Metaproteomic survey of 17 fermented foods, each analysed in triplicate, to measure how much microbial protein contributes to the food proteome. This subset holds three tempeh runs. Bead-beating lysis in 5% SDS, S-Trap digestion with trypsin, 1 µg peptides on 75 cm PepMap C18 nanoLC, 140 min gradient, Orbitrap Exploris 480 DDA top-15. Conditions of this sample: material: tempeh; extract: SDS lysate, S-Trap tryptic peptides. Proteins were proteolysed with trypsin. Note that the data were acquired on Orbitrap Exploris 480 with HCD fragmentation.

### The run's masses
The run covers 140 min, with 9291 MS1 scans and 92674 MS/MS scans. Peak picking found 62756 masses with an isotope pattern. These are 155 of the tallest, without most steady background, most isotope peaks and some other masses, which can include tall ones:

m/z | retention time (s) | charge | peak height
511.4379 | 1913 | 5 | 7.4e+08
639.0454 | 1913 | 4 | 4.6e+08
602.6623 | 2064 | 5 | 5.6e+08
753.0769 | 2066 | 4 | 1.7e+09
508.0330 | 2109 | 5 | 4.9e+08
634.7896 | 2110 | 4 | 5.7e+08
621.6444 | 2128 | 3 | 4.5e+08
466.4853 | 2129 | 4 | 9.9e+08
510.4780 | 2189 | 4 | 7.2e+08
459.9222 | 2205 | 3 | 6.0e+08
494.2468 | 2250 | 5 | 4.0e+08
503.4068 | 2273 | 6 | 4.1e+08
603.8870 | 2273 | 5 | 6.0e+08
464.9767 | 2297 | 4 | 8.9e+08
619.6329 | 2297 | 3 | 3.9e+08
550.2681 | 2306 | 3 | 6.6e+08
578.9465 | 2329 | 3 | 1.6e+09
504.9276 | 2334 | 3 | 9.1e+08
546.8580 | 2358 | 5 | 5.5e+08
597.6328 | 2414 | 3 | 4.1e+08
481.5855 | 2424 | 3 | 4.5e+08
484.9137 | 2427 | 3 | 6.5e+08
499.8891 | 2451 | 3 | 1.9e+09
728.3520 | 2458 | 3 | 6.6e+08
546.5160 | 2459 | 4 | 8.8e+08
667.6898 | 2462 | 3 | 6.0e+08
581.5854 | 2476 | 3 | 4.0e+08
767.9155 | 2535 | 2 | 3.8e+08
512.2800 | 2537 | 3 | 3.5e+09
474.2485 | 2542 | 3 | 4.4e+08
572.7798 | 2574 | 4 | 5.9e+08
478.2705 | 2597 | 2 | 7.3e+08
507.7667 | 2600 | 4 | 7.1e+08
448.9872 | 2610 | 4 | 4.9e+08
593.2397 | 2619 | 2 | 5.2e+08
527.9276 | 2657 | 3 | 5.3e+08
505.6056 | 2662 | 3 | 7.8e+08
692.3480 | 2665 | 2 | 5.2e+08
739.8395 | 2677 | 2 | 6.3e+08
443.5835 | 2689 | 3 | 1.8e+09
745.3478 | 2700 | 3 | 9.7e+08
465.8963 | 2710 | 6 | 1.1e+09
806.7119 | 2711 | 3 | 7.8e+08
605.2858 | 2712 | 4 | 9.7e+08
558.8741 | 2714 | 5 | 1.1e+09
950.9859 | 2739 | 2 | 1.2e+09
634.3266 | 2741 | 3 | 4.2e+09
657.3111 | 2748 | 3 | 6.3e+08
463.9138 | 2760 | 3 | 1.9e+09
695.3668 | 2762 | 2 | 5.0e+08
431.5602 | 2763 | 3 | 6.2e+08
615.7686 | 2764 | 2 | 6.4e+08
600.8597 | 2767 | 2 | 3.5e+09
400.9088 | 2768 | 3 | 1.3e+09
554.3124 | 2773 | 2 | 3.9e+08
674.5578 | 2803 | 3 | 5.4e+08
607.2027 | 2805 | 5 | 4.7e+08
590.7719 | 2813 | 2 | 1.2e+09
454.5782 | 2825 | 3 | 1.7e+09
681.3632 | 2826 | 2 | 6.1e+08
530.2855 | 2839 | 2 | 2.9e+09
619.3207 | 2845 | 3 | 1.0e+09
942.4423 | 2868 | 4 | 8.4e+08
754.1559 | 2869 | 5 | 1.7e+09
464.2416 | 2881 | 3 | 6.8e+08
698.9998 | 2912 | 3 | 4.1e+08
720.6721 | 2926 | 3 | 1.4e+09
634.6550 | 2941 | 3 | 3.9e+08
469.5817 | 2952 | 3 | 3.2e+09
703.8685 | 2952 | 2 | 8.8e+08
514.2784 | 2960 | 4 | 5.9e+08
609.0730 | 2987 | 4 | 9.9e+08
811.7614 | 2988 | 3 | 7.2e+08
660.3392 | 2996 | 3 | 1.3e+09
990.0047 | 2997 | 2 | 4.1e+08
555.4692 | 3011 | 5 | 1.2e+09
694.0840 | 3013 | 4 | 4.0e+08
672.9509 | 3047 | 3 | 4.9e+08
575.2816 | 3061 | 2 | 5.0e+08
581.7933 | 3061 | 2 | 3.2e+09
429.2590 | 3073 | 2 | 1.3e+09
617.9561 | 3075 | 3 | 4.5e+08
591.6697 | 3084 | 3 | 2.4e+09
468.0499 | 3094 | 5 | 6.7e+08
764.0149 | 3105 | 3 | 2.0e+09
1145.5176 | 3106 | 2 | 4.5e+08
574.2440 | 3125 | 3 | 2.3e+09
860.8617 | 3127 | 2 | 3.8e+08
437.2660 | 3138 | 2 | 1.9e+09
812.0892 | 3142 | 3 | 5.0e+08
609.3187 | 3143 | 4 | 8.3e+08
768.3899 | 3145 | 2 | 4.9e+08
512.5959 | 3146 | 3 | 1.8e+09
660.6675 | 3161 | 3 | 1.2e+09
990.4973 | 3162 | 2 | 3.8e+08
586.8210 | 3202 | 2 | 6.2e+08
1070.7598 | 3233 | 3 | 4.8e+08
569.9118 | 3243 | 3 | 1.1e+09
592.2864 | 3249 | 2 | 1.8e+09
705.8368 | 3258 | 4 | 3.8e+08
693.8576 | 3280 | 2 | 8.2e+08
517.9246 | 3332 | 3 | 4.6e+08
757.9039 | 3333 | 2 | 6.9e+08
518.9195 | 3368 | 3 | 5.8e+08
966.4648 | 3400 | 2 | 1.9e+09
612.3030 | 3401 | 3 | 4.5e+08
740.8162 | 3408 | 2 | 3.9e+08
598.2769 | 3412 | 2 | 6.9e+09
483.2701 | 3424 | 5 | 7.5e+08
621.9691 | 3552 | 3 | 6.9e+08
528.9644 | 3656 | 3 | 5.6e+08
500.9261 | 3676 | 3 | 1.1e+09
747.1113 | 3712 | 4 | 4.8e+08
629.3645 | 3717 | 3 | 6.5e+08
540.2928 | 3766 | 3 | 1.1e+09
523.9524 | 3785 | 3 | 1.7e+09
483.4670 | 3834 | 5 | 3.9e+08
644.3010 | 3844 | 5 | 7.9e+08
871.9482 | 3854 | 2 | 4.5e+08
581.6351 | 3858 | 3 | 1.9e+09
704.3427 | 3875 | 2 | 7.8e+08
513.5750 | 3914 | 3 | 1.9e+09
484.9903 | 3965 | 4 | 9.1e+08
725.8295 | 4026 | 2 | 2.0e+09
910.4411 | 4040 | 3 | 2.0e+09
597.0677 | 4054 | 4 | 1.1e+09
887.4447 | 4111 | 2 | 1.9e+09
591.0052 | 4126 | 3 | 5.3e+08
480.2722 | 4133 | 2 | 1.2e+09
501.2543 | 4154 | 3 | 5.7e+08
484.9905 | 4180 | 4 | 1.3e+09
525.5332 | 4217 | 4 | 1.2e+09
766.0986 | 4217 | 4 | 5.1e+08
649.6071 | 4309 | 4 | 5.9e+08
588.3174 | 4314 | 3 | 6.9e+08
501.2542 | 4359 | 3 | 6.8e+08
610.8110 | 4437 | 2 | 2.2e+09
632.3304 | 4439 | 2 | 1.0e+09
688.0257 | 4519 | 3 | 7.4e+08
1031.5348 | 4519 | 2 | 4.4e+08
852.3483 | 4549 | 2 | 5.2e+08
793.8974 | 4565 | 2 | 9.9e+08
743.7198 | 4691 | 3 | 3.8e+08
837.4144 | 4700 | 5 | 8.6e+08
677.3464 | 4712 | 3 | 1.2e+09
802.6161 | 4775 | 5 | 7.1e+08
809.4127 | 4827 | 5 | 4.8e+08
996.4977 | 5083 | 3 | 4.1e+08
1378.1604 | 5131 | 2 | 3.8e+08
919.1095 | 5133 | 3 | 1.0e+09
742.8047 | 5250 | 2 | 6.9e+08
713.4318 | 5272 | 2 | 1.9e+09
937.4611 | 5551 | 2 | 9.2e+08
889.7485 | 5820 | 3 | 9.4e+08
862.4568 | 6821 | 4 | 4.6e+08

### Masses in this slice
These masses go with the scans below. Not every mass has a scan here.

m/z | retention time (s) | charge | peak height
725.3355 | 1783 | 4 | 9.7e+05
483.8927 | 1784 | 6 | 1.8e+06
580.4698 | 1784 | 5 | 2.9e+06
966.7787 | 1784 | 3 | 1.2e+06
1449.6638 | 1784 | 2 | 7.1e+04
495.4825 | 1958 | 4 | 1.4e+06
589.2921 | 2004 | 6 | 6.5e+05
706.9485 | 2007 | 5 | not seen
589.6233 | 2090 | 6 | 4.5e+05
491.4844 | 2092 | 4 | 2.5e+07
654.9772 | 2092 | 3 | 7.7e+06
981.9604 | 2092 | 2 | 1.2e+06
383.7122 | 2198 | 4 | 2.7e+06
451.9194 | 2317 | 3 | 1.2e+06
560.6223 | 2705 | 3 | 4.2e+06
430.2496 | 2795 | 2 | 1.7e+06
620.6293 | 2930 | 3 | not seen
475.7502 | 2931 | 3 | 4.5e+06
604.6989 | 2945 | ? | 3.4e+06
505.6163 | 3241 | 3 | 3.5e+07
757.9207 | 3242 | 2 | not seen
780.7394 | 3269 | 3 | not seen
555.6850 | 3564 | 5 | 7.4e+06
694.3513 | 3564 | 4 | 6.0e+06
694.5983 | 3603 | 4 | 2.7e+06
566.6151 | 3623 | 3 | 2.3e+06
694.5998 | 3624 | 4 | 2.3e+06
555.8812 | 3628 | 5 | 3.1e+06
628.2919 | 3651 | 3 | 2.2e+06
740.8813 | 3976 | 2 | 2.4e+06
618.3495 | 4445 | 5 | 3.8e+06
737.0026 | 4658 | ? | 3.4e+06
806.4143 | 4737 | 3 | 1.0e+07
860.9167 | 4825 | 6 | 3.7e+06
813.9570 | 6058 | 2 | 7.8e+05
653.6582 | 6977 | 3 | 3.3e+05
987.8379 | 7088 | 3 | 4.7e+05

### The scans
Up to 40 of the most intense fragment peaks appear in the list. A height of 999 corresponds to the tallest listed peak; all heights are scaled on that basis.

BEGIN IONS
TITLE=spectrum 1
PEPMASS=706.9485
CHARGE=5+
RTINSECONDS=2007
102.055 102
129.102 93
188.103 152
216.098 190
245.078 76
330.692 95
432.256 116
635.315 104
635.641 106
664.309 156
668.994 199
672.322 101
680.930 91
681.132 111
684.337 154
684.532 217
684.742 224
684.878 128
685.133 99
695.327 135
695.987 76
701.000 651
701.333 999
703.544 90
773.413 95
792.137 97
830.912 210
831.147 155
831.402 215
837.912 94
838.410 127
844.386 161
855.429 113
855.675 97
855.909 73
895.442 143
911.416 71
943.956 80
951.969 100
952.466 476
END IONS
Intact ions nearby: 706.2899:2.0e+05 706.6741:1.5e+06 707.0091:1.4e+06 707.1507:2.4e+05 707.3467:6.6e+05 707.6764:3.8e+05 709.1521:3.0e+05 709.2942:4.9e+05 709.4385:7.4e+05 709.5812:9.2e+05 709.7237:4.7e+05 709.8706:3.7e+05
Possible peptides:
1. LPGVGGGNNNKEHAHTTTAPTTATNHPADQHEKK (toss-up)
Ions assigned: 102.055 (imm(E)), 129.102 (y1-18), 635.315 (b8-17), 703.544 (precursor-17^5), 837.912 (y15^2), 838.410 (y7-17), 855.429 (y7), 952.466 (y8)

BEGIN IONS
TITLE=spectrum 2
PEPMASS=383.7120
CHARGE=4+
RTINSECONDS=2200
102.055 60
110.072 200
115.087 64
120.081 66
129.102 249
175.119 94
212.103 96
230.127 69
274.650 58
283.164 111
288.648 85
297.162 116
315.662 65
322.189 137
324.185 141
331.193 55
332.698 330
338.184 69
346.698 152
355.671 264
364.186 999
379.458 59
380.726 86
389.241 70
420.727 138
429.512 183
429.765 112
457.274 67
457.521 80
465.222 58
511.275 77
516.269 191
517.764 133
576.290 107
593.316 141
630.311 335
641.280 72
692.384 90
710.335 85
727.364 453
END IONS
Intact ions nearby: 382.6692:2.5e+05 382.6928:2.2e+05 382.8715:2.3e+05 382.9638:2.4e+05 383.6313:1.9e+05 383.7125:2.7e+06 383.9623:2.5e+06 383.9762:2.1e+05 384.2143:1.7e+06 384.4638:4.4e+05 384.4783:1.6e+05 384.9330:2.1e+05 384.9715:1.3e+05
Possible peptides:
1. VKHNNVIPNGHFR (near certain)
Ions assigned: 110.072 (imm(H)), 120.081 (imm(F)), 175.119 (y1), 212.103 (internal-PN), 230.127 (y3^2), 288.648 (b5-17^2), 297.162 (b5^2), 315.662 (y5^2), 322.189 (y2), 338.184 (b6-17^2), 346.698 (b6^2), 355.671 (y6-17^2), 364.186 (y6^2), 379.458 (precursor-17^4), 420.727 (y7^2), 465.222 (internal-HNNV), 516.269 (y4), 576.290 (b5-17), 593.316 (b5), 630.311 (y5), 692.384 (b6), 710.335 (y6-17), 727.364 (y6)

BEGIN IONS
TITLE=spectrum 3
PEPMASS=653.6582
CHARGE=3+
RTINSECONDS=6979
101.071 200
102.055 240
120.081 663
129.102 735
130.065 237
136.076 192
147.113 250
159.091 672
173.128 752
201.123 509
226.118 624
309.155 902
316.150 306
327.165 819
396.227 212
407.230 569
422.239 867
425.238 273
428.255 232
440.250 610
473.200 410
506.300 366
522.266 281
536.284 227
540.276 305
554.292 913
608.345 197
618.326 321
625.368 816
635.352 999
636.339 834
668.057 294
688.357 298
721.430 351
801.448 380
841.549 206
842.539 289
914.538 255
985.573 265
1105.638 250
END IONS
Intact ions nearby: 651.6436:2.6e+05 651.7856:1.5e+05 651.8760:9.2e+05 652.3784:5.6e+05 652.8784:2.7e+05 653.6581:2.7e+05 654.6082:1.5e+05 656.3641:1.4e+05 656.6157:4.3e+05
Possible peptides:
1. TDSSNPWWALLENAVQK (very likely)
Ions assigned: 101.071 (imm(Q)), 102.055 (imm(E)), 129.102 (y1-18), 147.113 (y1), 159.091 (imm(W)), 428.255 (y4-17), 688.357 (y6), 801.448 (y7), 914.538 (y8), 985.573 (y9)

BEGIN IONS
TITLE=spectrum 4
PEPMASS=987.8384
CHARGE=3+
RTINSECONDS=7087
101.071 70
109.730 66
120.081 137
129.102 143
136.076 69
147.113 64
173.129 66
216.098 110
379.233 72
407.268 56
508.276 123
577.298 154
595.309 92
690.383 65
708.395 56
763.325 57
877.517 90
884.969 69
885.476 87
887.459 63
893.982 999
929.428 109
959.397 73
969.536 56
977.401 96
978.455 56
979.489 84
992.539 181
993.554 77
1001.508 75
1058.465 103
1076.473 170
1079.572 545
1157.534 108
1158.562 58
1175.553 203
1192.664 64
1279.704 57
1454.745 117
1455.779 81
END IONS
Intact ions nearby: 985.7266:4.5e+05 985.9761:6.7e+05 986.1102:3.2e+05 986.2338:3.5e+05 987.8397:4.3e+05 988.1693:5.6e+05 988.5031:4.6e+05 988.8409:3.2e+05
Possible peptides:
1. SSESGDTVDVVVPPLAESISDGTLAQFLK (very likely)
Ions assigned: 101.071 (imm(Q)), 120.081 (imm(F)), 129.102 (y1-18), 147.113 (y1), 379.233 (internal-PPLA), 407.268 (y3), 508.276 (internal-PPLAE), 595.309 (internal-PPLAES), 763.325 (b8), 877.517 (y8), 884.969 (y17-18^2), 885.476 (y17-17^2), 893.982 (y17^2), 959.397 (b10-18), 977.401 (b10), 992.539 (y9), 1058.465 (b11-18), 1076.473 (b11), 1079.572 (y10), 1157.534 (b12-18), 1175.553 (b12), 1192.664 (y11), 1279.704 (y12)

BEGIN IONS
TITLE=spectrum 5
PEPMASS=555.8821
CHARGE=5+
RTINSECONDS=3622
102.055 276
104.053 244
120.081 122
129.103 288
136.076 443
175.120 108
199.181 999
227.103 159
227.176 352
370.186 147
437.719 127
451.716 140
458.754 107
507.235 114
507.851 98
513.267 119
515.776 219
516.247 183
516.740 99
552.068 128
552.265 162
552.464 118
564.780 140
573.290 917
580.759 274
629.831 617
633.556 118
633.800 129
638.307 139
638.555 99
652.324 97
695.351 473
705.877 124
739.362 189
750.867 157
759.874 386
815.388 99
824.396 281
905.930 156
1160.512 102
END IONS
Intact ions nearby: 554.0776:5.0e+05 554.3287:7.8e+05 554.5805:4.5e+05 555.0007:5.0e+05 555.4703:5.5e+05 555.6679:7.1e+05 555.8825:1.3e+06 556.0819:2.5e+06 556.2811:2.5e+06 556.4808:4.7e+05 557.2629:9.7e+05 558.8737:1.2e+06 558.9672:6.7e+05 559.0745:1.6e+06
Possible peptides:
1. LLPEKGTPEYEEMIN[+0.9840]NHEKAYLR (likely)
2. LLPEKGTPEYEEMINN[+0.9840]HEKAYLR (long shot)
These differ only in where the modification sits.
Ions assigned, taking the likeliest candidate: 102.055 (imm(E)), 104.053 (imm(M)), 136.076 (imm(Y)), 175.120 (y1), 199.181 (a2), 227.103 (internal-PE), 227.176 (b2), 458.754 (y7^2), 513.267 (internal-PEKGT), 515.776 (y8^2), 564.780 (y9-17^2), 573.290 (y9^2), 629.831 (y10^2), 695.351 (y11^2), 750.867 (y12-18^2), 759.874 (y12^2), 815.388 (y13-18^2), 824.396 (y13^2), 905.930 (y14^2)

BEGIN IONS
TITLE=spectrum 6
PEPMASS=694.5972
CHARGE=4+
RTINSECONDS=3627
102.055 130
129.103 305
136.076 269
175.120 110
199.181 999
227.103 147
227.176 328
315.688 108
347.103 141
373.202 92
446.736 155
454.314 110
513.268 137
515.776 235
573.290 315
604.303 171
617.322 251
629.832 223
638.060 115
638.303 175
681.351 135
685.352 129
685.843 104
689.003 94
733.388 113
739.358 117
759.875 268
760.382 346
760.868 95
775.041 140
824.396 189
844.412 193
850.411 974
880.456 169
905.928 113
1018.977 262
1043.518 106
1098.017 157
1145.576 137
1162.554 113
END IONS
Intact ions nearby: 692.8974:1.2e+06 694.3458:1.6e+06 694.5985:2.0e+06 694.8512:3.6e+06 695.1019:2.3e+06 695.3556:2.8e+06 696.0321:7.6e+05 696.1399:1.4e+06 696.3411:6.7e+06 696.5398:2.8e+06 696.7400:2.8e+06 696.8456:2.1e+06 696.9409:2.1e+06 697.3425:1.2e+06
Possible peptides:
1. LLPEKGTPEYEEMIN[+0.9840]NHEKAYLR (very likely)
2. LLPEKGTPEYEEMINN[+0.9840]HEKAYLR (long shot)
These differ only in where the modification sits.
Ions assigned, taking the likeliest candidate: 102.055 (imm(E)), 136.076 (imm(Y)), 175.120 (y1), 199.181 (a2), 227.103 (internal-PE), 227.176 (b2), 513.268 (internal-PEKGT), 515.776 (y8^2), 573.290 (y9^2), 629.832 (y10^2), 638.060 (y21^4), 759.875 (y12^2), 760.382 (y12^2+i), 775.041 (y19^3), 824.396 (y13^2), 850.411 (y21^3), 905.928 (y14^2), 1018.977 (y16^2), 1098.017 (y18^2), 1145.576 (y9)

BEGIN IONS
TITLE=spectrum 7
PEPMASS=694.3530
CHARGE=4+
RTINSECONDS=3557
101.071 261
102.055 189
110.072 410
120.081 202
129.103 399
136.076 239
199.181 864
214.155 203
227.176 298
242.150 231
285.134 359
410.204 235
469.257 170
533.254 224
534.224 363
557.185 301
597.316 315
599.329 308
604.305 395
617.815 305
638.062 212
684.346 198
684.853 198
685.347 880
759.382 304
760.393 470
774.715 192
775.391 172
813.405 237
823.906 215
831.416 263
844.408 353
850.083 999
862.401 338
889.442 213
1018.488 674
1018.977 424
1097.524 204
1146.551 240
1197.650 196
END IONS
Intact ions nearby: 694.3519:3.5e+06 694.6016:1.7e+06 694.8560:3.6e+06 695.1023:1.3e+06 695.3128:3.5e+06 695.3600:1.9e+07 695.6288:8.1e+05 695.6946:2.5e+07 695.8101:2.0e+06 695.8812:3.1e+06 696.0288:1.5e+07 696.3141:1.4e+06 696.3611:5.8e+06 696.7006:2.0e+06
Relative to scan 6, the neutral mass is about 0.98 Da lighter. Shared peaks include scan 6's b2. Moved by the same mass, divided by the ion's charge: that scan's y12^2 to 759.382, y13^2 to 823.906, y16^2 to 1018.488, y18^2 to 1097.524, y19^3 to 774.715.
Possible peptides:
1. LLPEKGTPEYEEMINNHEKAYLR (very likely)
Ions assigned: 102.055 (imm(E)), 110.072 (imm(H)), 136.076 (imm(Y)), 199.181 (a2), 227.176 (b2), 759.382 (y12^2), 774.715 (y19^3), 775.391 (b20^3), 823.906 (y13^2), 850.083 (y21^3), 1018.488 (y16^2), 1097.524 (y18^2)

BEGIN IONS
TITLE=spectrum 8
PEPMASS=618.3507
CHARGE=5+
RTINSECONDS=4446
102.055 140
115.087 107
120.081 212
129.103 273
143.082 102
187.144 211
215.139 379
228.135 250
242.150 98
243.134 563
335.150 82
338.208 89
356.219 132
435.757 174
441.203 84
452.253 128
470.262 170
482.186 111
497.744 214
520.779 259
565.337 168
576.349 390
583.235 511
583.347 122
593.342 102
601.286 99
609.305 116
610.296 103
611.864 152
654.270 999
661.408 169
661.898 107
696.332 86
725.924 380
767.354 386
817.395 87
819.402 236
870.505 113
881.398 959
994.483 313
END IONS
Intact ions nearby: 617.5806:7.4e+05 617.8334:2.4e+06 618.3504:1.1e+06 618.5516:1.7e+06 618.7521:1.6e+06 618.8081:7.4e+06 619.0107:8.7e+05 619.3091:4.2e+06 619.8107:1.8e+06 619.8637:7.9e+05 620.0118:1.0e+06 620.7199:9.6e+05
Possible peptides:
1. AAVAWEAGKPLSIETIEVAPPQKGEVRLK (toss-up)
Ions assigned: 102.055 (imm(E)), 115.087 (a2), 129.103 (y1-18), 143.082 (b2), 242.150 (b3), 576.349 (y10^2), 610.296 (b6-18), 611.864 (y11^2), 661.408 (y12^2), 725.924 (y13^2)
Further peaks fit a co-eluting peptide: ELINLATM[+15.9949]C[+57.0215]R/2 at m/z 618.81, with 243.134 (b2), 335.150 (y2), 356.219 (b3), 470.262 (b4), 482.186 (y3), 583.235 (y4), 583.347 (b5), 654.270 (y5), 767.354 (y6), 881.398 (y7), 994.483 (y8)

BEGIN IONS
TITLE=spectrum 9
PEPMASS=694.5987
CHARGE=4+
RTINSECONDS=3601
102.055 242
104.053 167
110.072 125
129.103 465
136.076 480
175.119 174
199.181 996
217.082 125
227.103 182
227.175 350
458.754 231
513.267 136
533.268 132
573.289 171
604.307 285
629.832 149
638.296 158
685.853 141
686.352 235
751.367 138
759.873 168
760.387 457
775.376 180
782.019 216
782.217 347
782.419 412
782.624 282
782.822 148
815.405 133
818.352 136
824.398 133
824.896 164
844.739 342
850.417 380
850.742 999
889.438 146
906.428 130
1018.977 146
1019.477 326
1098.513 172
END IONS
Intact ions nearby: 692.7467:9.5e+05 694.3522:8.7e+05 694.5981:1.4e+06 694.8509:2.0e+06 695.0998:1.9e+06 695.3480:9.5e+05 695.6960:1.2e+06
Possible peptides:
1. LLPEKGTPEYEEMINN[+0.9840]HEKAYLR (toss-up)
2. LLPEKGTPEYEEMIN[+0.9840]NHEKAYLR (toss-up)
These differ only in where the modification sits.
Ions assigned, taking the likeliest candidate: 102.055 (imm(E)), 104.053 (imm(M)), 110.072 (imm(H)), 136.076 (imm(Y)), 175.119 (y1), 199.181 (a2), 227.175 (b2), 458.754 (y7^2), 513.267 (internal-PEKGT), 573.289 (y9^2), 629.832 (y10^2), 686.352 (y11-18^2), 751.367 (y12-17^2), 759.873 (y12^2), 824.398 (y13^2), 824.896 (y13^2+i), 1018.977 (y16^2), 1019.477 (y16^2+i)

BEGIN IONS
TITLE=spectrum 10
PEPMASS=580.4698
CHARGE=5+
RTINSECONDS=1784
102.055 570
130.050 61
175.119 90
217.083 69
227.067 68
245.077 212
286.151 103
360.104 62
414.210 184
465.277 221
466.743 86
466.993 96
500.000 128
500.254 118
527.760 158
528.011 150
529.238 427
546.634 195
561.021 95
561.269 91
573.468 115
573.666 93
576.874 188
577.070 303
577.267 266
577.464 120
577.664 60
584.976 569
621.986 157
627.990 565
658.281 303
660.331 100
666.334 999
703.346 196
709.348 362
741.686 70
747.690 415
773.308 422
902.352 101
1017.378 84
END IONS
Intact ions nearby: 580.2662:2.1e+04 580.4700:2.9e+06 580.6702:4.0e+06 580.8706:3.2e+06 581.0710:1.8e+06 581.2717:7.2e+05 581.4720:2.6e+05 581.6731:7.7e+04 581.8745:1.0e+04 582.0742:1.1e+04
Possible peptides:
1. REQDEDEDEDEDKPRPSRPSQGKR (very likely)
Ions assigned: 102.055 (imm(E)), 175.119 (y1), 217.083 (internal-DE-28), 227.067 (internal-DE-18), 245.077 (internal-DE), 286.151 (b2), 360.104 (internal-DED), 414.210 (b3), 465.277 (y12^3), 529.238 (b4), 546.634 (y14^3), 576.874 (precursor-18^5), 577.070 (precursor-17^5), 577.267 (precursor-17^5+i), 577.464 (precursor-17^5+2i), 577.664 (precursor-17^5+3i), 584.976 (y15^3), 627.990 (y16^3), 658.281 (b5), 666.334 (y17^3), 709.348 (y18^3), 747.690 (y19^3), 773.308 (b6), 902.352 (b7), 1017.378 (b8)

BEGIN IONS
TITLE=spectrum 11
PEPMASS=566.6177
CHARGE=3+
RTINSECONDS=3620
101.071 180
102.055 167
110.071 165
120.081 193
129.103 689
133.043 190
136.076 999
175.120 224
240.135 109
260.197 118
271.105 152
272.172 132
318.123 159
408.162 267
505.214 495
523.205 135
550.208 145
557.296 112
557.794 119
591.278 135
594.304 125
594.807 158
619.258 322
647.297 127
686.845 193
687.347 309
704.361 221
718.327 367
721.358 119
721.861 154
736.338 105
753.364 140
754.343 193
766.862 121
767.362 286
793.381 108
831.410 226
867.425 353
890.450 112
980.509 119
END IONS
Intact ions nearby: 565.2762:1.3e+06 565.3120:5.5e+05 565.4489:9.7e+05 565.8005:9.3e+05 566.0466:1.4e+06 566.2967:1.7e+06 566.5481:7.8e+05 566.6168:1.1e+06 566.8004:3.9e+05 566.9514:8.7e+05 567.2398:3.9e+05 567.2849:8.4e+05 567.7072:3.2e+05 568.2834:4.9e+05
Possible peptides:
1. IPAGTTYYLVNPHDH (near certain)
Ions assigned: 110.071 (imm(H)), 136.076 (imm(Y)), 271.105 (y2), 408.162 (y3), 505.214 (y4), 591.278 (internal-PAGTTY), 619.258 (y5), 704.361 (b7), 718.327 (y6), 831.410 (y7), 867.425 (b8), 980.509 (b9)

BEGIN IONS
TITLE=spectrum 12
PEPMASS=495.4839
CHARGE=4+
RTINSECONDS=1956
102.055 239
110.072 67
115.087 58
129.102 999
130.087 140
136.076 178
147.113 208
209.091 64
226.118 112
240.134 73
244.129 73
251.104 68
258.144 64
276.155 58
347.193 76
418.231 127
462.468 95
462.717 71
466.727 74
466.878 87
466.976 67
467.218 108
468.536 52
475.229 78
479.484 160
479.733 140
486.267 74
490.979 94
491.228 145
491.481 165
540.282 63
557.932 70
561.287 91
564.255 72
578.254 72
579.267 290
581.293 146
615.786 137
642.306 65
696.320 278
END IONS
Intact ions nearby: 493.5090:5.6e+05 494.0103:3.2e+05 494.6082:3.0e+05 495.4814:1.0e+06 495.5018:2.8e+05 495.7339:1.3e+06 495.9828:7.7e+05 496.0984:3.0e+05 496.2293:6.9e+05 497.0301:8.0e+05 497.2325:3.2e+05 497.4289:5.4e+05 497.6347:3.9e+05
Possible peptides:
1. DKTM[+15.9949]EKGGEYKDYAAEK (near certain)
Ions assigned: 102.055 (imm(E)), 129.102 (y1-18), 130.087 (y1-17), 136.076 (imm(Y)), 147.113 (y1), 226.118 (b2-18), 244.129 (b2), 258.144 (y2-18), 276.155 (y2), 347.193 (y3), 418.231 (y4), 466.727 (y16^4), 466.878 (b12^3), 466.976 (y16^4+i), 479.484 (precursor-64^4), 479.733 (precursor-64^4+i), 490.979 (precursor-18^4), 491.228 (precursor-17^4), 491.481 (precursor-17^4+i), 578.254 (b10^2), 579.267 (y15^3), 581.293 (y5), 615.786 (y11^2), 642.306 (b11^2), 696.320 (y6)

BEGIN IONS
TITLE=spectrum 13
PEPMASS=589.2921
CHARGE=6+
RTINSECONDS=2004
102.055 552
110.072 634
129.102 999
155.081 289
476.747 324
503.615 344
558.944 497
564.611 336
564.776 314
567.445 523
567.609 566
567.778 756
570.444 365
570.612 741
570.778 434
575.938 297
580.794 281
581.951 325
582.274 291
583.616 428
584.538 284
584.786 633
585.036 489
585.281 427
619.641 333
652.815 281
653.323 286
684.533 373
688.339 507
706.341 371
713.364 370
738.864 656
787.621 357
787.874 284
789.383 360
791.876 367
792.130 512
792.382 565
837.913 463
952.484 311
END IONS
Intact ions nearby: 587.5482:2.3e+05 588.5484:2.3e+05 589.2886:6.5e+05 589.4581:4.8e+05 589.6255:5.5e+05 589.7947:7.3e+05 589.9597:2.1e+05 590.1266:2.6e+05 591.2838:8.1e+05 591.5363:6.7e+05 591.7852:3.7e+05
Possible peptides:
1. LPGVGGGNNNKEHAHTTTAPTTATNHPADQHEKK (toss-up)
Ions assigned: 102.055 (imm(E)), 110.072 (imm(H)), 129.102 (y1-18), 476.747 (y8^2), 558.944 (y15^3), 570.444 (y33^6), 570.612 (y33^6+i), 570.778 (y33^6+2i), 619.641 (b19^3), 652.815 (y11^2), 688.339 (y12^2), 738.864 (y13^2), 789.383 (y14^2), 792.382 (b16^2), 837.913 (y15^2), 952.484 (y8)

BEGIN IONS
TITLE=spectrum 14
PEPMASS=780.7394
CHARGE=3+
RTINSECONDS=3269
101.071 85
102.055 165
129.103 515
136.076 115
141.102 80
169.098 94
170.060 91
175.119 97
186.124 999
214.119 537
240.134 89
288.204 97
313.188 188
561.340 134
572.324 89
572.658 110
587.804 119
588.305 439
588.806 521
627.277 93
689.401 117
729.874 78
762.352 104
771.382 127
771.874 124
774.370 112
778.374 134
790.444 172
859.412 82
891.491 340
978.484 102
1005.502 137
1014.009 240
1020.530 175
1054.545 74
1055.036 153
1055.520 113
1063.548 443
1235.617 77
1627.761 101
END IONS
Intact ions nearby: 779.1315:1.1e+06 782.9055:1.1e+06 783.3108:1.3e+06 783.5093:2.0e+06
Possible peptides:
1. NVVASKLGYGDNTETTQTTLAR selected as M+1 (near certain)
Ions assigned: 101.071 (imm(Q)), 102.055 (imm(E)), 136.076 (imm(Y)), 175.119 (y1), 186.124 (a2), 214.119 (b2), 313.188 (b3), 561.340 (y5), 689.401 (y6), 790.444 (y7), 891.491 (y8), 978.484 (y18^2), 1005.502 (y19-17^2), 1014.009 (y19^2), 1020.530 (y9), 1054.545 (y20-18^2), 1055.036 (y20-17^2), 1063.548 (y20^2), 1235.617 (y11), 1627.761 (y15)

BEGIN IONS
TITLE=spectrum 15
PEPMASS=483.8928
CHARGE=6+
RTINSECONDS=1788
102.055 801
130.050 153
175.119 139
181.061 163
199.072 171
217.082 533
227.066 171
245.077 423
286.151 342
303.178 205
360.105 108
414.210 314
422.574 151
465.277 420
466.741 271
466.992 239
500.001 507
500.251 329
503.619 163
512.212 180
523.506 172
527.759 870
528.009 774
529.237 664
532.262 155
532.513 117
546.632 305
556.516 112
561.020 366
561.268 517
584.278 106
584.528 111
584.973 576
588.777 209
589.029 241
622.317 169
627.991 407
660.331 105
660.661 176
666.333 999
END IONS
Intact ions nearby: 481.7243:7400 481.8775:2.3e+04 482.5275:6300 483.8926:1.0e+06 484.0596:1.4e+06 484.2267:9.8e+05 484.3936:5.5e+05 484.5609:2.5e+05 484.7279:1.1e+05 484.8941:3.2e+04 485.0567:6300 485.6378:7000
Same neutral mass as scan 10, in a different charge state and at about the same time. Shared peaks include that scan's b3, b4, y1, y12^3, y14^3, y15^3, y16^3 and y17^3.
Possible peptides:
1. REQDEDEDEDEDKPRPSRPSQGKR (very likely)
Ions assigned: 102.055 (imm(E)), 175.119 (y1), 286.151 (b2), 360.105 (internal-DED), 414.210 (b3), 422.574 (y11^3), 465.277 (y12^3), 503.619 (y13^3), 512.212 (b4-17), 529.237 (b4), 546.632 (y14^3), 584.973 (y15^3), 627.991 (y16^3), 666.333 (y17^3)

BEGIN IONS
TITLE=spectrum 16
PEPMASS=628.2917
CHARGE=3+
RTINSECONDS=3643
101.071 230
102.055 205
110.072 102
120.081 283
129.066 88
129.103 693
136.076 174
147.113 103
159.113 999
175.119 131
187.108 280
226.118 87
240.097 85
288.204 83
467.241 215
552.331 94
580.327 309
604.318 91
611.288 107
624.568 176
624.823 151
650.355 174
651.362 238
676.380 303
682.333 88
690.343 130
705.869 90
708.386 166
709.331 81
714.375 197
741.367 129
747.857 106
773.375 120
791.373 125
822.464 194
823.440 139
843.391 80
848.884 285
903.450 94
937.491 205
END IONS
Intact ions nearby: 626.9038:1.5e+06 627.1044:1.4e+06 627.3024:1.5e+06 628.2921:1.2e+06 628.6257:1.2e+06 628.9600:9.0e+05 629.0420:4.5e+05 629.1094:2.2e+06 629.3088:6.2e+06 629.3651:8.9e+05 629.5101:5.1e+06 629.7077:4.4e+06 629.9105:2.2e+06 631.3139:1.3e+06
Possible peptides:
1. SVDSDGDGNVNFPEFKR (near certain)
Ions assigned: 102.055 (imm(E)), 120.081 (imm(F)), 159.113 (a2), 175.119 (y1), 187.108 (b2), 604.318 (y10^2), 676.380 (y5), 690.343 (y12^2), 747.857 (y13^2), 791.373 (y14^2), 823.440 (y6), 848.884 (y15^2), 937.491 (y7)
Further peaks fit a co-eluting peptide: RFYLAGNQEQEFLKYQQEQGGHQSQK/5 at m/z 629.11, with 147.113 (y1), 467.241 (b3), 580.327 (b4), 651.362 (b5), 708.386 (b6), 741.367 (y7)

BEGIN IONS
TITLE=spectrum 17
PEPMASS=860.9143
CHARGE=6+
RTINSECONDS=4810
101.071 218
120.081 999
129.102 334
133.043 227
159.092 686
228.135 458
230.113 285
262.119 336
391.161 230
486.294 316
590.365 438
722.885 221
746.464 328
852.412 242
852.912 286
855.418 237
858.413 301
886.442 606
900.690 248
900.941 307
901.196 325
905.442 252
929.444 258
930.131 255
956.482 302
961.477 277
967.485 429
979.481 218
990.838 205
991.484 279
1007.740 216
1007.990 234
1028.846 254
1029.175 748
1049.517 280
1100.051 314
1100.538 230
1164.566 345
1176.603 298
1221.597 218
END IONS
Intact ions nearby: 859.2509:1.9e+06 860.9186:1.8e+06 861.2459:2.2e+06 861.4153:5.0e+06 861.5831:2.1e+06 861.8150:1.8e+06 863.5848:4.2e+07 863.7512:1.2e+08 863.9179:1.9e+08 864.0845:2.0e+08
Possible peptides: unidentified

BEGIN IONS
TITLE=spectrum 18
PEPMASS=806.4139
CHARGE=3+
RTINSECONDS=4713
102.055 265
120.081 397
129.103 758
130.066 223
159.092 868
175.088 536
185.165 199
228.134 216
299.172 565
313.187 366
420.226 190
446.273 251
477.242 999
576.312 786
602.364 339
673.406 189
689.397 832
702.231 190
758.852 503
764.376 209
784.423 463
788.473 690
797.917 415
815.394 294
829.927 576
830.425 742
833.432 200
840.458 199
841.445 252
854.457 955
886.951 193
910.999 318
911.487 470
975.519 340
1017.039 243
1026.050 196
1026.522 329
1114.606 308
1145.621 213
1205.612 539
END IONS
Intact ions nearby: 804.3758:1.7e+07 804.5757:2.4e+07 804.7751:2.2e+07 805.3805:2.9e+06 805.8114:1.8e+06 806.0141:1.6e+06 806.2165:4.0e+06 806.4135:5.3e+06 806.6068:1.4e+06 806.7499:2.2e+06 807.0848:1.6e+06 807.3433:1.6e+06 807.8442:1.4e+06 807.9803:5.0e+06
Possible peptides:
1. AMEDAGLQKSQIDEIVLVGGSTR (very likely)
Ions assigned: 102.055 (imm(E)), 175.088 (a2), 299.172 (internal-GLQ), 420.226 (y4), 477.242 (y5), 576.312 (y6), 689.397 (y7), 758.852 (b14^2), 788.473 (y8), 815.394 (b15^2), 1145.621 (y11)

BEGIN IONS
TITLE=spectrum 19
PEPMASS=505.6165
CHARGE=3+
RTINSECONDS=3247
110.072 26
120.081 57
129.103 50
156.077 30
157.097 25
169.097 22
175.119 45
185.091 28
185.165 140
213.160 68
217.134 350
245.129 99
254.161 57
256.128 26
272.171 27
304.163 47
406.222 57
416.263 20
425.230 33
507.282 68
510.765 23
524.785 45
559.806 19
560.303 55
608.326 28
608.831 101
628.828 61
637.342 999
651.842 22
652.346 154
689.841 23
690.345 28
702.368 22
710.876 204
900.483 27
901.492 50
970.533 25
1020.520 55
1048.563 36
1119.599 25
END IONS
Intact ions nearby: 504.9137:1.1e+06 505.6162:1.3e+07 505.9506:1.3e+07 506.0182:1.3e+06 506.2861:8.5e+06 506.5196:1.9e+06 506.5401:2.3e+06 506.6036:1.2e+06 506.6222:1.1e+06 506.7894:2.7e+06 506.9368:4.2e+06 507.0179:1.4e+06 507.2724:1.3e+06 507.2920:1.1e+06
Possible peptides:
1. LVSPAFSNEGKLPR (very likely)
Ions assigned: 120.081 (imm(F)), 175.119 (y1), 185.165 (a2), 213.160 (b2), 254.161 (y2-18), 272.171 (y2), 559.806 (y10^2), 608.326 (y11^2), 651.842 (y12^2), 900.483 (y8)

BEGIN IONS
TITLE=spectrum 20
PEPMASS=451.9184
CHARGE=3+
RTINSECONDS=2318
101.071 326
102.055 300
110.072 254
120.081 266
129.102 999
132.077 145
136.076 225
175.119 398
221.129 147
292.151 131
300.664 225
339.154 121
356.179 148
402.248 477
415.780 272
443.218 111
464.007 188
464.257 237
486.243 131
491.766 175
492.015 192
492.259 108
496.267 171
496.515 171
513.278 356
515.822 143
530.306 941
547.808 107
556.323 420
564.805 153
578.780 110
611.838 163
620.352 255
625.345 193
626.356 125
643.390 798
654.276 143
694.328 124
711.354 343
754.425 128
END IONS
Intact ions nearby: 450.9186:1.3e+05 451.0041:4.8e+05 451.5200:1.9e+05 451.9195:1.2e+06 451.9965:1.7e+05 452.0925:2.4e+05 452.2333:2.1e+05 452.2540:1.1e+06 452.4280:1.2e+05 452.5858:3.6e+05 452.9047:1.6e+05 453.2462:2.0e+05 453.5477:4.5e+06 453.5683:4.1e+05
Possible peptides:
1. NQRSPQLQNLR (near certain)
Ions assigned: 101.071 (imm(Q)), 175.119 (y1), 292.151 (b5^2), 356.179 (b6^2), 402.248 (y3), 486.243 (b4), 513.278 (y4-17), 530.306 (y4), 547.808 (y9-17^2), 556.323 (y9^2), 611.838 (y10-17^2), 620.352 (y10^2), 643.390 (y5), 694.328 (b6-17), 711.354 (b6), 754.425 (y6-17)

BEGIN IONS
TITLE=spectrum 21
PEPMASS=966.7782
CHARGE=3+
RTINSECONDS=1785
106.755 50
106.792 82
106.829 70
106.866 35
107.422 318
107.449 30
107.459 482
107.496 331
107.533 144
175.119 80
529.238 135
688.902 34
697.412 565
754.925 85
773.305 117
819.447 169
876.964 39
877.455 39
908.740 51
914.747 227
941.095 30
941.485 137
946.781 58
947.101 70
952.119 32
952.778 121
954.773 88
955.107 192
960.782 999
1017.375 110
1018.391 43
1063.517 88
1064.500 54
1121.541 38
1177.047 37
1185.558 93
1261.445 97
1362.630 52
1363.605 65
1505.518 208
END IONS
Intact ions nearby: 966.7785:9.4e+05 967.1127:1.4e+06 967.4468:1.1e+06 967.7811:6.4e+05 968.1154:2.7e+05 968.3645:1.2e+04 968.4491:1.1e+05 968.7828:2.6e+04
Same neutral mass as scan 10, in a different charge state and at about the same time. The peaks in common include scan 10's b4, b6, b8 and y1.
Possible peptides:
1. REQDEDEDEDEDKPRPSRPSQGKR (very likely)
Ions assigned: 175.119 (y1), 529.238 (b4), 688.902 (y12-17^2), 697.412 (y12^2), 754.925 (y13^2), 773.305 (b6), 819.447 (y14^2), 876.964 (y15^2), 914.747 (y23^3), 941.485 (y16^2), 960.782 (precursor-18^3), 1017.375 (b8), 1063.517 (y18^2), 1177.047 (y20-17^2), 1185.558 (y20^2), 1261.445 (b10), 1505.518 (b12)

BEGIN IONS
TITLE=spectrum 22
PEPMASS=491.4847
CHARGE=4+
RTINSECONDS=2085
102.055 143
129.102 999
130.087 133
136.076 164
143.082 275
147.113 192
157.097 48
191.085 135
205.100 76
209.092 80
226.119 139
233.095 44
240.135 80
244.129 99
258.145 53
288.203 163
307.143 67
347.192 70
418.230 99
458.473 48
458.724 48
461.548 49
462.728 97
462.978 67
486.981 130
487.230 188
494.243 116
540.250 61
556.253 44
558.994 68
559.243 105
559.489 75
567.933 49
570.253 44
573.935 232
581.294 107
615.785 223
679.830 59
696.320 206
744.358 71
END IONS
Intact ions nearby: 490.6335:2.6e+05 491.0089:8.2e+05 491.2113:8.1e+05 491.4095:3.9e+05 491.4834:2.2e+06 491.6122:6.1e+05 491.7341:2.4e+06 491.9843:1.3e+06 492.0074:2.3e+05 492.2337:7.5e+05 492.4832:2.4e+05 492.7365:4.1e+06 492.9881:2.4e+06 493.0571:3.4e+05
Compared with scan 12, this peptide measures about 16.00 Da lighter. Recurring here: scan 12's b2, y1, y3, y4, y5, y6 and y11^2. Moved by the same mass, divided by the ion's charge: scan 12's b10^2 to 570.253, b12^3 to 461.548, y15^3 to 573.935, y16^4 to 462.728.
Possible peptides:
1. DKTMEKGGEYKDYAAEK (near certain)
Ions assigned: 102.055 (imm(E)), 129.102 (y1-18), 130.087 (y1-17), 136.076 (imm(Y)), 143.082 (internal-AA), 147.113 (y1), 205.100 (internal-TM-28), 226.119 (b2-18), 233.095 (internal-TM), 244.129 (b2), 258.145 (y2-18), 347.192 (y3), 418.230 (y4), 461.548 (b12^3), 462.728 (y16^4), 462.978 (y16^4+i), 486.981 (precursor-18^4), 487.230 (precursor-17^4), 494.243 (y8^2), 540.250 (y14^3), 570.253 (b10^2), 573.935 (y15^3), 581.294 (y5), 615.785 (y11^2), 679.830 (y12^2), 696.320 (y6), 744.358 (y13^2)

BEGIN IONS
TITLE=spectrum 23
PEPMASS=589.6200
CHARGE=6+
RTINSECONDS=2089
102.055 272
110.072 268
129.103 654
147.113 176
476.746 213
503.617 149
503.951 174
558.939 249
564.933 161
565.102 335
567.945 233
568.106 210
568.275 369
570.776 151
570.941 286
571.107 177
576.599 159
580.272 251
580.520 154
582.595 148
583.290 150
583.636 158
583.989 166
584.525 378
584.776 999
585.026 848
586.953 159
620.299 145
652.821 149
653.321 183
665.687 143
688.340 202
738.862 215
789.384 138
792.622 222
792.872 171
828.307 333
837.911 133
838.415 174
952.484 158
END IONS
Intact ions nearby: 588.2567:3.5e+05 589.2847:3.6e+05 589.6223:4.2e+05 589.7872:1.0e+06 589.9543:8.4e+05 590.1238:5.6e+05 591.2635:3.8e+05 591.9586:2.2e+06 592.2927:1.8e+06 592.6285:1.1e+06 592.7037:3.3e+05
Possible peptides:
1. LPGVGGGN[+0.9840]NN[+0.9840]KEHAHTTTAPTTATNHPADQHEKK (long shot)
2. LPGVGGGN[+0.9840]N[+0.9840]NKEHAHTTTAPTTATNHPADQHEKK (long shot)
3. LPGVGGGNN[+0.9840]N[+0.9840]KEHAHTTTAPTTATNHPADQHEKK (long shot)
4. LPGVGGGN[+0.9840]NNKEHAHTTTAPTTATNHPADQHEKK selected as M+1 (long shot)
Ions assigned, taking the likeliest candidate: 102.055 (imm(E)), 110.072 (imm(H)), 129.103 (y1-18), 147.113 (y1), 476.746 (y8^2), 558.939 (y15^3), 570.776 (y33^6), 570.941 (y33^6+i), 571.107 (y33^6+2i), 620.299 (b19^3), 652.821 (y11^2), 653.321 (b8), 688.340 (y12^2), 738.862 (y13^2), 789.384 (y14^2), 837.911 (y15^2), 838.415 (y15^2+i), 952.484 (y8)

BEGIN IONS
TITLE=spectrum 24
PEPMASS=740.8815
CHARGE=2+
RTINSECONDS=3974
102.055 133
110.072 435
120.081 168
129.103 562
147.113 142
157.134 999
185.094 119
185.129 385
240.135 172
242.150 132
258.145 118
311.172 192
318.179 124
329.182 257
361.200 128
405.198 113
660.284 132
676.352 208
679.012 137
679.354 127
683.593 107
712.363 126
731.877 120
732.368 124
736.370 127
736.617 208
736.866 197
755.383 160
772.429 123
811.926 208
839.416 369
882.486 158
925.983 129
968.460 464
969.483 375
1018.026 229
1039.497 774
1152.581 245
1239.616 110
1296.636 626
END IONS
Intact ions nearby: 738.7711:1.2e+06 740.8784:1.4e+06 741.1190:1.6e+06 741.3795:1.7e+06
Possible peptides:
1. AIGSLAEYTAVEEK (near certain)
Ions assigned: 102.055 (imm(E)), 129.103 (y1-18), 147.113 (y1), 157.134 (a2), 185.129 (b2), 242.150 (b3), 258.145 (y2-18), 311.172 (b4-18), 329.182 (b4), 405.198 (y3), 676.352 (y6), 731.877 (precursor-18^2), 732.368 (precursor-17^2), 839.416 (y7), 968.460 (y8), 1039.497 (y9), 1152.581 (y10), 1239.616 (y11), 1296.636 (y12)

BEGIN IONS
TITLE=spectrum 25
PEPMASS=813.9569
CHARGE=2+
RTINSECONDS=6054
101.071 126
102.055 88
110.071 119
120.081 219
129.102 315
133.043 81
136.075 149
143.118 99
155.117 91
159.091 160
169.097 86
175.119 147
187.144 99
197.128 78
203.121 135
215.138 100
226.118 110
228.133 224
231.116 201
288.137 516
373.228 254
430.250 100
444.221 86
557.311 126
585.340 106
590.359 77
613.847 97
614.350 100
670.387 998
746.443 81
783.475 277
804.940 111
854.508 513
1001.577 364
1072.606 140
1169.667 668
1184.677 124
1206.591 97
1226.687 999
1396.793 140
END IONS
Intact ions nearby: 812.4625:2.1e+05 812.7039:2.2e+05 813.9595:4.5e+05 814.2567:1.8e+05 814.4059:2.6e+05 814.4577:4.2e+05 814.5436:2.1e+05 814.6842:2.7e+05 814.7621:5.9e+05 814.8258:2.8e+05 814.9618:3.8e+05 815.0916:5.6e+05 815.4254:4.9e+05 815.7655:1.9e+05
Possible peptides:
1. GLGLLTSDSILAVDPR (very likely)
Ions assigned: 143.118 (a2), 175.119 (y1), 228.133 (b3), 557.311 (y5), 670.387 (y6), 783.475 (y7), 804.940 (precursor-18^2)

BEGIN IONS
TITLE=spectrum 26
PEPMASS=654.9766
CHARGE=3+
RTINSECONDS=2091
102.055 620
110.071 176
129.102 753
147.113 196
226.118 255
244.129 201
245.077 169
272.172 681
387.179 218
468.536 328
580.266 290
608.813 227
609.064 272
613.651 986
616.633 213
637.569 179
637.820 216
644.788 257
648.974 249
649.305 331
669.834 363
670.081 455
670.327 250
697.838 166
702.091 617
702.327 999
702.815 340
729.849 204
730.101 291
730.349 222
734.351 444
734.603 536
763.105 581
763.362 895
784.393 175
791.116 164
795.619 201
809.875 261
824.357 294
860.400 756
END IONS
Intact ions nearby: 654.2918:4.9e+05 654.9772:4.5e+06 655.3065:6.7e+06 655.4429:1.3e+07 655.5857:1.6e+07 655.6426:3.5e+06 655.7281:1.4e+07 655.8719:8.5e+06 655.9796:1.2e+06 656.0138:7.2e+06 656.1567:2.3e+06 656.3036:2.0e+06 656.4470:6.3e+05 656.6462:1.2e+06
Possible peptides:
1. DKTMEKGGEYKDYAAEK (toss-up)
Ions assigned: 102.055 (imm(E)), 129.102 (y1-18), 147.113 (y1), 226.118 (b2-18), 244.129 (b2), 387.179 (b7-17^2), 616.633 (y16^3), 648.974 (precursor-18^3), 649.305 (precursor-17^3), 809.875 (y14^2), 860.400 (y15^2)

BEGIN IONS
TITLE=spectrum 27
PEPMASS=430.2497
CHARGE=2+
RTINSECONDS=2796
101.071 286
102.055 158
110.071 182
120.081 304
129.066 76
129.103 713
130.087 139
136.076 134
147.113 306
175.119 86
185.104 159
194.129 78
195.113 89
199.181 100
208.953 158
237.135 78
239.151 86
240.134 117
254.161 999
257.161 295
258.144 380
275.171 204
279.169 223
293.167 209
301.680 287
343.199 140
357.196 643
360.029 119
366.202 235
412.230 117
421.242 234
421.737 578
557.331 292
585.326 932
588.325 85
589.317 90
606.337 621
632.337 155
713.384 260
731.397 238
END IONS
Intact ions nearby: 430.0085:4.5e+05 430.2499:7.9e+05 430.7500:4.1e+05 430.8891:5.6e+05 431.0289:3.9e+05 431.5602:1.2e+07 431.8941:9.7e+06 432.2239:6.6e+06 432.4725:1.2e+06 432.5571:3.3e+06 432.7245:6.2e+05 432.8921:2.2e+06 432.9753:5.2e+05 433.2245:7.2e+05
Possible peptides:
1. PRPPHQK (very likely)
Ions assigned: 101.071 (imm(Q)), 110.071 (imm(H)), 129.103 (y1-18), 130.087 (y1-17), 147.113 (y1), 195.113 (internal-PP), 237.135 (b2-17), 254.161 (b2), 257.161 (y2-18), 258.144 (y2-17), 275.171 (y2), 293.167 (b5^2), 357.196 (b6^2), 412.230 (y3), 421.242 (precursor-18^2), 421.737 (precursor-17^2), 557.331 (a5), 585.326 (b5), 606.337 (y5), 713.384 (b6)

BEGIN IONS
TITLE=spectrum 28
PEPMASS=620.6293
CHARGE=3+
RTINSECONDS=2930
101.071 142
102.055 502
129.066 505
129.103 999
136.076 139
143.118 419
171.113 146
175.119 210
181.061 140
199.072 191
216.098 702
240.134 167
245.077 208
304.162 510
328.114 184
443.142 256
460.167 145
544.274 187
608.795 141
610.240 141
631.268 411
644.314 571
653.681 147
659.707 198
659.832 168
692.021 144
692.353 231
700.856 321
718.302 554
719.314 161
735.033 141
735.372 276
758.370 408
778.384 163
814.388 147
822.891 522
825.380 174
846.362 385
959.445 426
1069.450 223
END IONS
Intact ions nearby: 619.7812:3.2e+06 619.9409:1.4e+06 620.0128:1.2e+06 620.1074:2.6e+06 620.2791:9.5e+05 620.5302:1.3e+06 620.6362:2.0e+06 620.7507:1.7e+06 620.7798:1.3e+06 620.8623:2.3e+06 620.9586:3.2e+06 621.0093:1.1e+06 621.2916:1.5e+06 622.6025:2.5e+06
Possible peptides:
1. TNEDIAEKLQSPDDER (near certain)
Ions assigned: 101.071 (imm(Q)), 102.055 (imm(E)), 175.119 (y1), 199.072 (b2-17), 216.098 (b2), 245.077 (internal-ED), 304.162 (y2), 328.114 (b3-17), 443.142 (b4-17), 460.167 (b4), 544.274 (y9^2), 608.795 (y10^2), 631.268 (y5), 644.314 (y11^2), 700.856 (y12^2), 718.302 (y6), 758.370 (y13^2), 822.891 (y14^2), 846.362 (y7), 959.445 (y8)

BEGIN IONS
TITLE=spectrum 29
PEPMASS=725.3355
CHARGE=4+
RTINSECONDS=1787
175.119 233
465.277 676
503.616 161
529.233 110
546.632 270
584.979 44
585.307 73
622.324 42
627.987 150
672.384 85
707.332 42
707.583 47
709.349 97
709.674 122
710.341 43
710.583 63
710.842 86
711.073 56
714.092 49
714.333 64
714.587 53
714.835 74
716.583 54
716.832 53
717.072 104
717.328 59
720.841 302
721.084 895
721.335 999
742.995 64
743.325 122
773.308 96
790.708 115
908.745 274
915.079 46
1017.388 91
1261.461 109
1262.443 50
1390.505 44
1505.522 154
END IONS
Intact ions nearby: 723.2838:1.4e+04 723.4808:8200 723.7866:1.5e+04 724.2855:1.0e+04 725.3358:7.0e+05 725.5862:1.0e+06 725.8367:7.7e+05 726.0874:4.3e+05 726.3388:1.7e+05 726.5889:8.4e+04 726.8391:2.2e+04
The same neutral mass as scan 21, in a different charge state and at about the same time. Shared peaks include that scan's b4, b6, b8, b10, b12 and y1.
Possible peptides:
1. REQDEDEDEDEDKPRPSRPSQGKR (very likely)
Ions assigned: 175.119 (y1), 465.277 (y12^3), 503.616 (y13^3), 529.233 (b4), 546.632 (y14^3), 584.979 (y15^3), 627.987 (y16^3), 672.384 (y6), 709.349 (y18^3), 720.841 (precursor-18^4), 721.084 (precursor-17^4), 721.335 (precursor-17^4+i), 742.995 (b18^3), 743.325 (b18^3+i), 773.308 (b6), 790.708 (y20^3), 908.745 (b23^3), 1017.388 (b8), 1261.461 (b10), 1390.505 (b11), 1505.522 (b12)

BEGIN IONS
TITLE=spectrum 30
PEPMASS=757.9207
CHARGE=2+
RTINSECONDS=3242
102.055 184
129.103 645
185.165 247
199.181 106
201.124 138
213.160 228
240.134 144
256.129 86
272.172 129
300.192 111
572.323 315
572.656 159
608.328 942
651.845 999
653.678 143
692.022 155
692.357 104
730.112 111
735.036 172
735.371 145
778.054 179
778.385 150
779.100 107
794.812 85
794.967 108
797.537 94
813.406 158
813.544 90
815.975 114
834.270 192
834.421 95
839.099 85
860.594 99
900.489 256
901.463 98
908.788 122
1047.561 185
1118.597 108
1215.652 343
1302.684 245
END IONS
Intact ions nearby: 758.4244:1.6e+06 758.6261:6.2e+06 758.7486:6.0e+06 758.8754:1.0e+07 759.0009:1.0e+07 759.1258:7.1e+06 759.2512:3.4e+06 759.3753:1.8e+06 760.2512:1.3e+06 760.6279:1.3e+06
The same neutral mass as scan 19, at another charge and at about the same time. The peaks in common include scan 19's b2, y2, y8, y11^2 and y12^2.
Possible peptides:
1. LVSPAFSNEGKLPR (very likely)
Ions assigned: 102.055 (imm(E)), 185.165 (a2), 213.160 (b2), 256.129 (internal-SPA), 272.172 (y2), 300.192 (b3), 608.328 (y11^2), 651.845 (y12^2), 900.489 (y8), 1047.561 (y9), 1118.597 (y10), 1215.652 (y11), 1302.684 (y12)

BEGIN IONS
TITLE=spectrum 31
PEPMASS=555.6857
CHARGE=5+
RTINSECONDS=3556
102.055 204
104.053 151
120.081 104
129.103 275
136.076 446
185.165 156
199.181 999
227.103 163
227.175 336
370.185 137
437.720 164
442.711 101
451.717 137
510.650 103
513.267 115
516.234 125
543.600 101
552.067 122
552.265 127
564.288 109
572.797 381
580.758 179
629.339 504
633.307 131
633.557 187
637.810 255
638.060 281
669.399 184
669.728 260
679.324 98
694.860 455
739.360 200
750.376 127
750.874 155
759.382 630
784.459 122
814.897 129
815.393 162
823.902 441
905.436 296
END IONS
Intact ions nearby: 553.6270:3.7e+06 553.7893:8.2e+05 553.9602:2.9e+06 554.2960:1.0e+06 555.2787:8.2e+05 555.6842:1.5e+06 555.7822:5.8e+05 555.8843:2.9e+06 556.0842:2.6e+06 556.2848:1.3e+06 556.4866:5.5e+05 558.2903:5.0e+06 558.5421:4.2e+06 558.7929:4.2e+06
The same neutral mass as scan 7, in a different charge state and at about the same time. Recurring here: scan 7's b2, y12^2 and y13^2.
Possible peptides:
1. LLPEKGTPEYEEMINNHEKAYLR (very likely)
Ions assigned: 102.055 (imm(E)), 104.053 (imm(M)), 136.076 (imm(Y)), 199.181 (a2), 227.103 (internal-PE), 227.175 (b2), 513.267 (internal-PEKGT), 564.288 (y9-17^2), 572.797 (y9^2), 629.339 (y10^2), 679.324 (y16^3), 694.860 (y11^2), 750.376 (y12-18^2), 750.874 (y12-17^2), 759.382 (y12^2), 814.897 (y13-18^2), 815.393 (y13-17^2), 823.902 (y13^2), 905.436 (y14^2)

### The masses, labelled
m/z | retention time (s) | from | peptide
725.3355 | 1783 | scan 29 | REQDEDEDEDEDKPRPSRPSQGKR
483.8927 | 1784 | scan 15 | REQDEDEDEDEDKPRPSRPSQGKR
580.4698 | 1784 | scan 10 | REQDEDEDEDEDKPRPSRPSQGKR
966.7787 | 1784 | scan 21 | REQDEDEDEDEDKPRPSRPSQGKR
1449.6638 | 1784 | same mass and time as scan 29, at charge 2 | REQDEDEDEDEDKPRPSRPSQGKR
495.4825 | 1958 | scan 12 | DKTM[+15.9949]EKGGEYKDYAAEK
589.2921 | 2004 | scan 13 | LPGVGGGNNNKEHAHTTTAPTTATNHPADQHEKK (uncertain)
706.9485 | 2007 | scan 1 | LPGVGGGNNNKEHAHTTTAPTTATNHPADQHEKK (uncertain)
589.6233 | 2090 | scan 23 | LPGVGGGN[+0.9840]NN[+0.9840]KEHAHTTTAPTTATNHPADQHEKK (only a guess)
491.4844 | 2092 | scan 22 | DKTMEKGGEYKDYAAEK
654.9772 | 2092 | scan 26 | DKTMEKGGEYKDYAAEK (uncertain)
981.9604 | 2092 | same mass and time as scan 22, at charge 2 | DKTMEKGGEYKDYAAEK
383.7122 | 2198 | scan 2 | VKHNNVIPNGHFR
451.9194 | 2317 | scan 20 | NQRSPQLQNLR
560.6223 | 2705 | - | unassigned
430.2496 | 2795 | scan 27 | PRPPHQK
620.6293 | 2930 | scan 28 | TNEDIAEKLQSPDDER
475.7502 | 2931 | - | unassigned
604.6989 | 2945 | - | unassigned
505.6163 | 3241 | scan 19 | LVSPAFSNEGKLPR
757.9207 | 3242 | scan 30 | LVSPAFSNEGKLPR
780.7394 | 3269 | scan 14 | NVVASKLGYGDNTETTQTTLAR selected as M+1
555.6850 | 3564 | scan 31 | LLPEKGTPEYEEMINNHEKAYLR
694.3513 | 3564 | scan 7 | LLPEKGTPEYEEMINNHEKAYLR
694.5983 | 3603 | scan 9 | LLPEKGTPEYEEMINN[+0.9840]HEKAYLR (site uncertain)
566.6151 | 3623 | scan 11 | IPAGTTYYLVNPHDH
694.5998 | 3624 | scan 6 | LLPEKGTPEYEEMIN[+0.9840]NHEKAYLR (site uncertain)
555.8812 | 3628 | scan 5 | LLPEKGTPEYEEMIN[+0.9840]NHEKAYLR (site uncertain)
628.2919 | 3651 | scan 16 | SVDSDGDGNVNFPEFKR
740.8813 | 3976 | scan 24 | AIGSLAEYTAVEEK
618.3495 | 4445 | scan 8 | AAVAWEAGKPLSIETIEVAPPQKGEVRLK (uncertain)
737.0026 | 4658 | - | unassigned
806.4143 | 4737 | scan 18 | AMEDAGLQKSQIDEIVLVGGSTR
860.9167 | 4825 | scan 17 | unassigned
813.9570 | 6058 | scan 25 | GLGLLTSDSILAVDPR
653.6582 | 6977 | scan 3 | TDSSNPWWALLENAVQK
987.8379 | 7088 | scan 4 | SSESGDTVDVVVPPLAESISDGTLAQFLK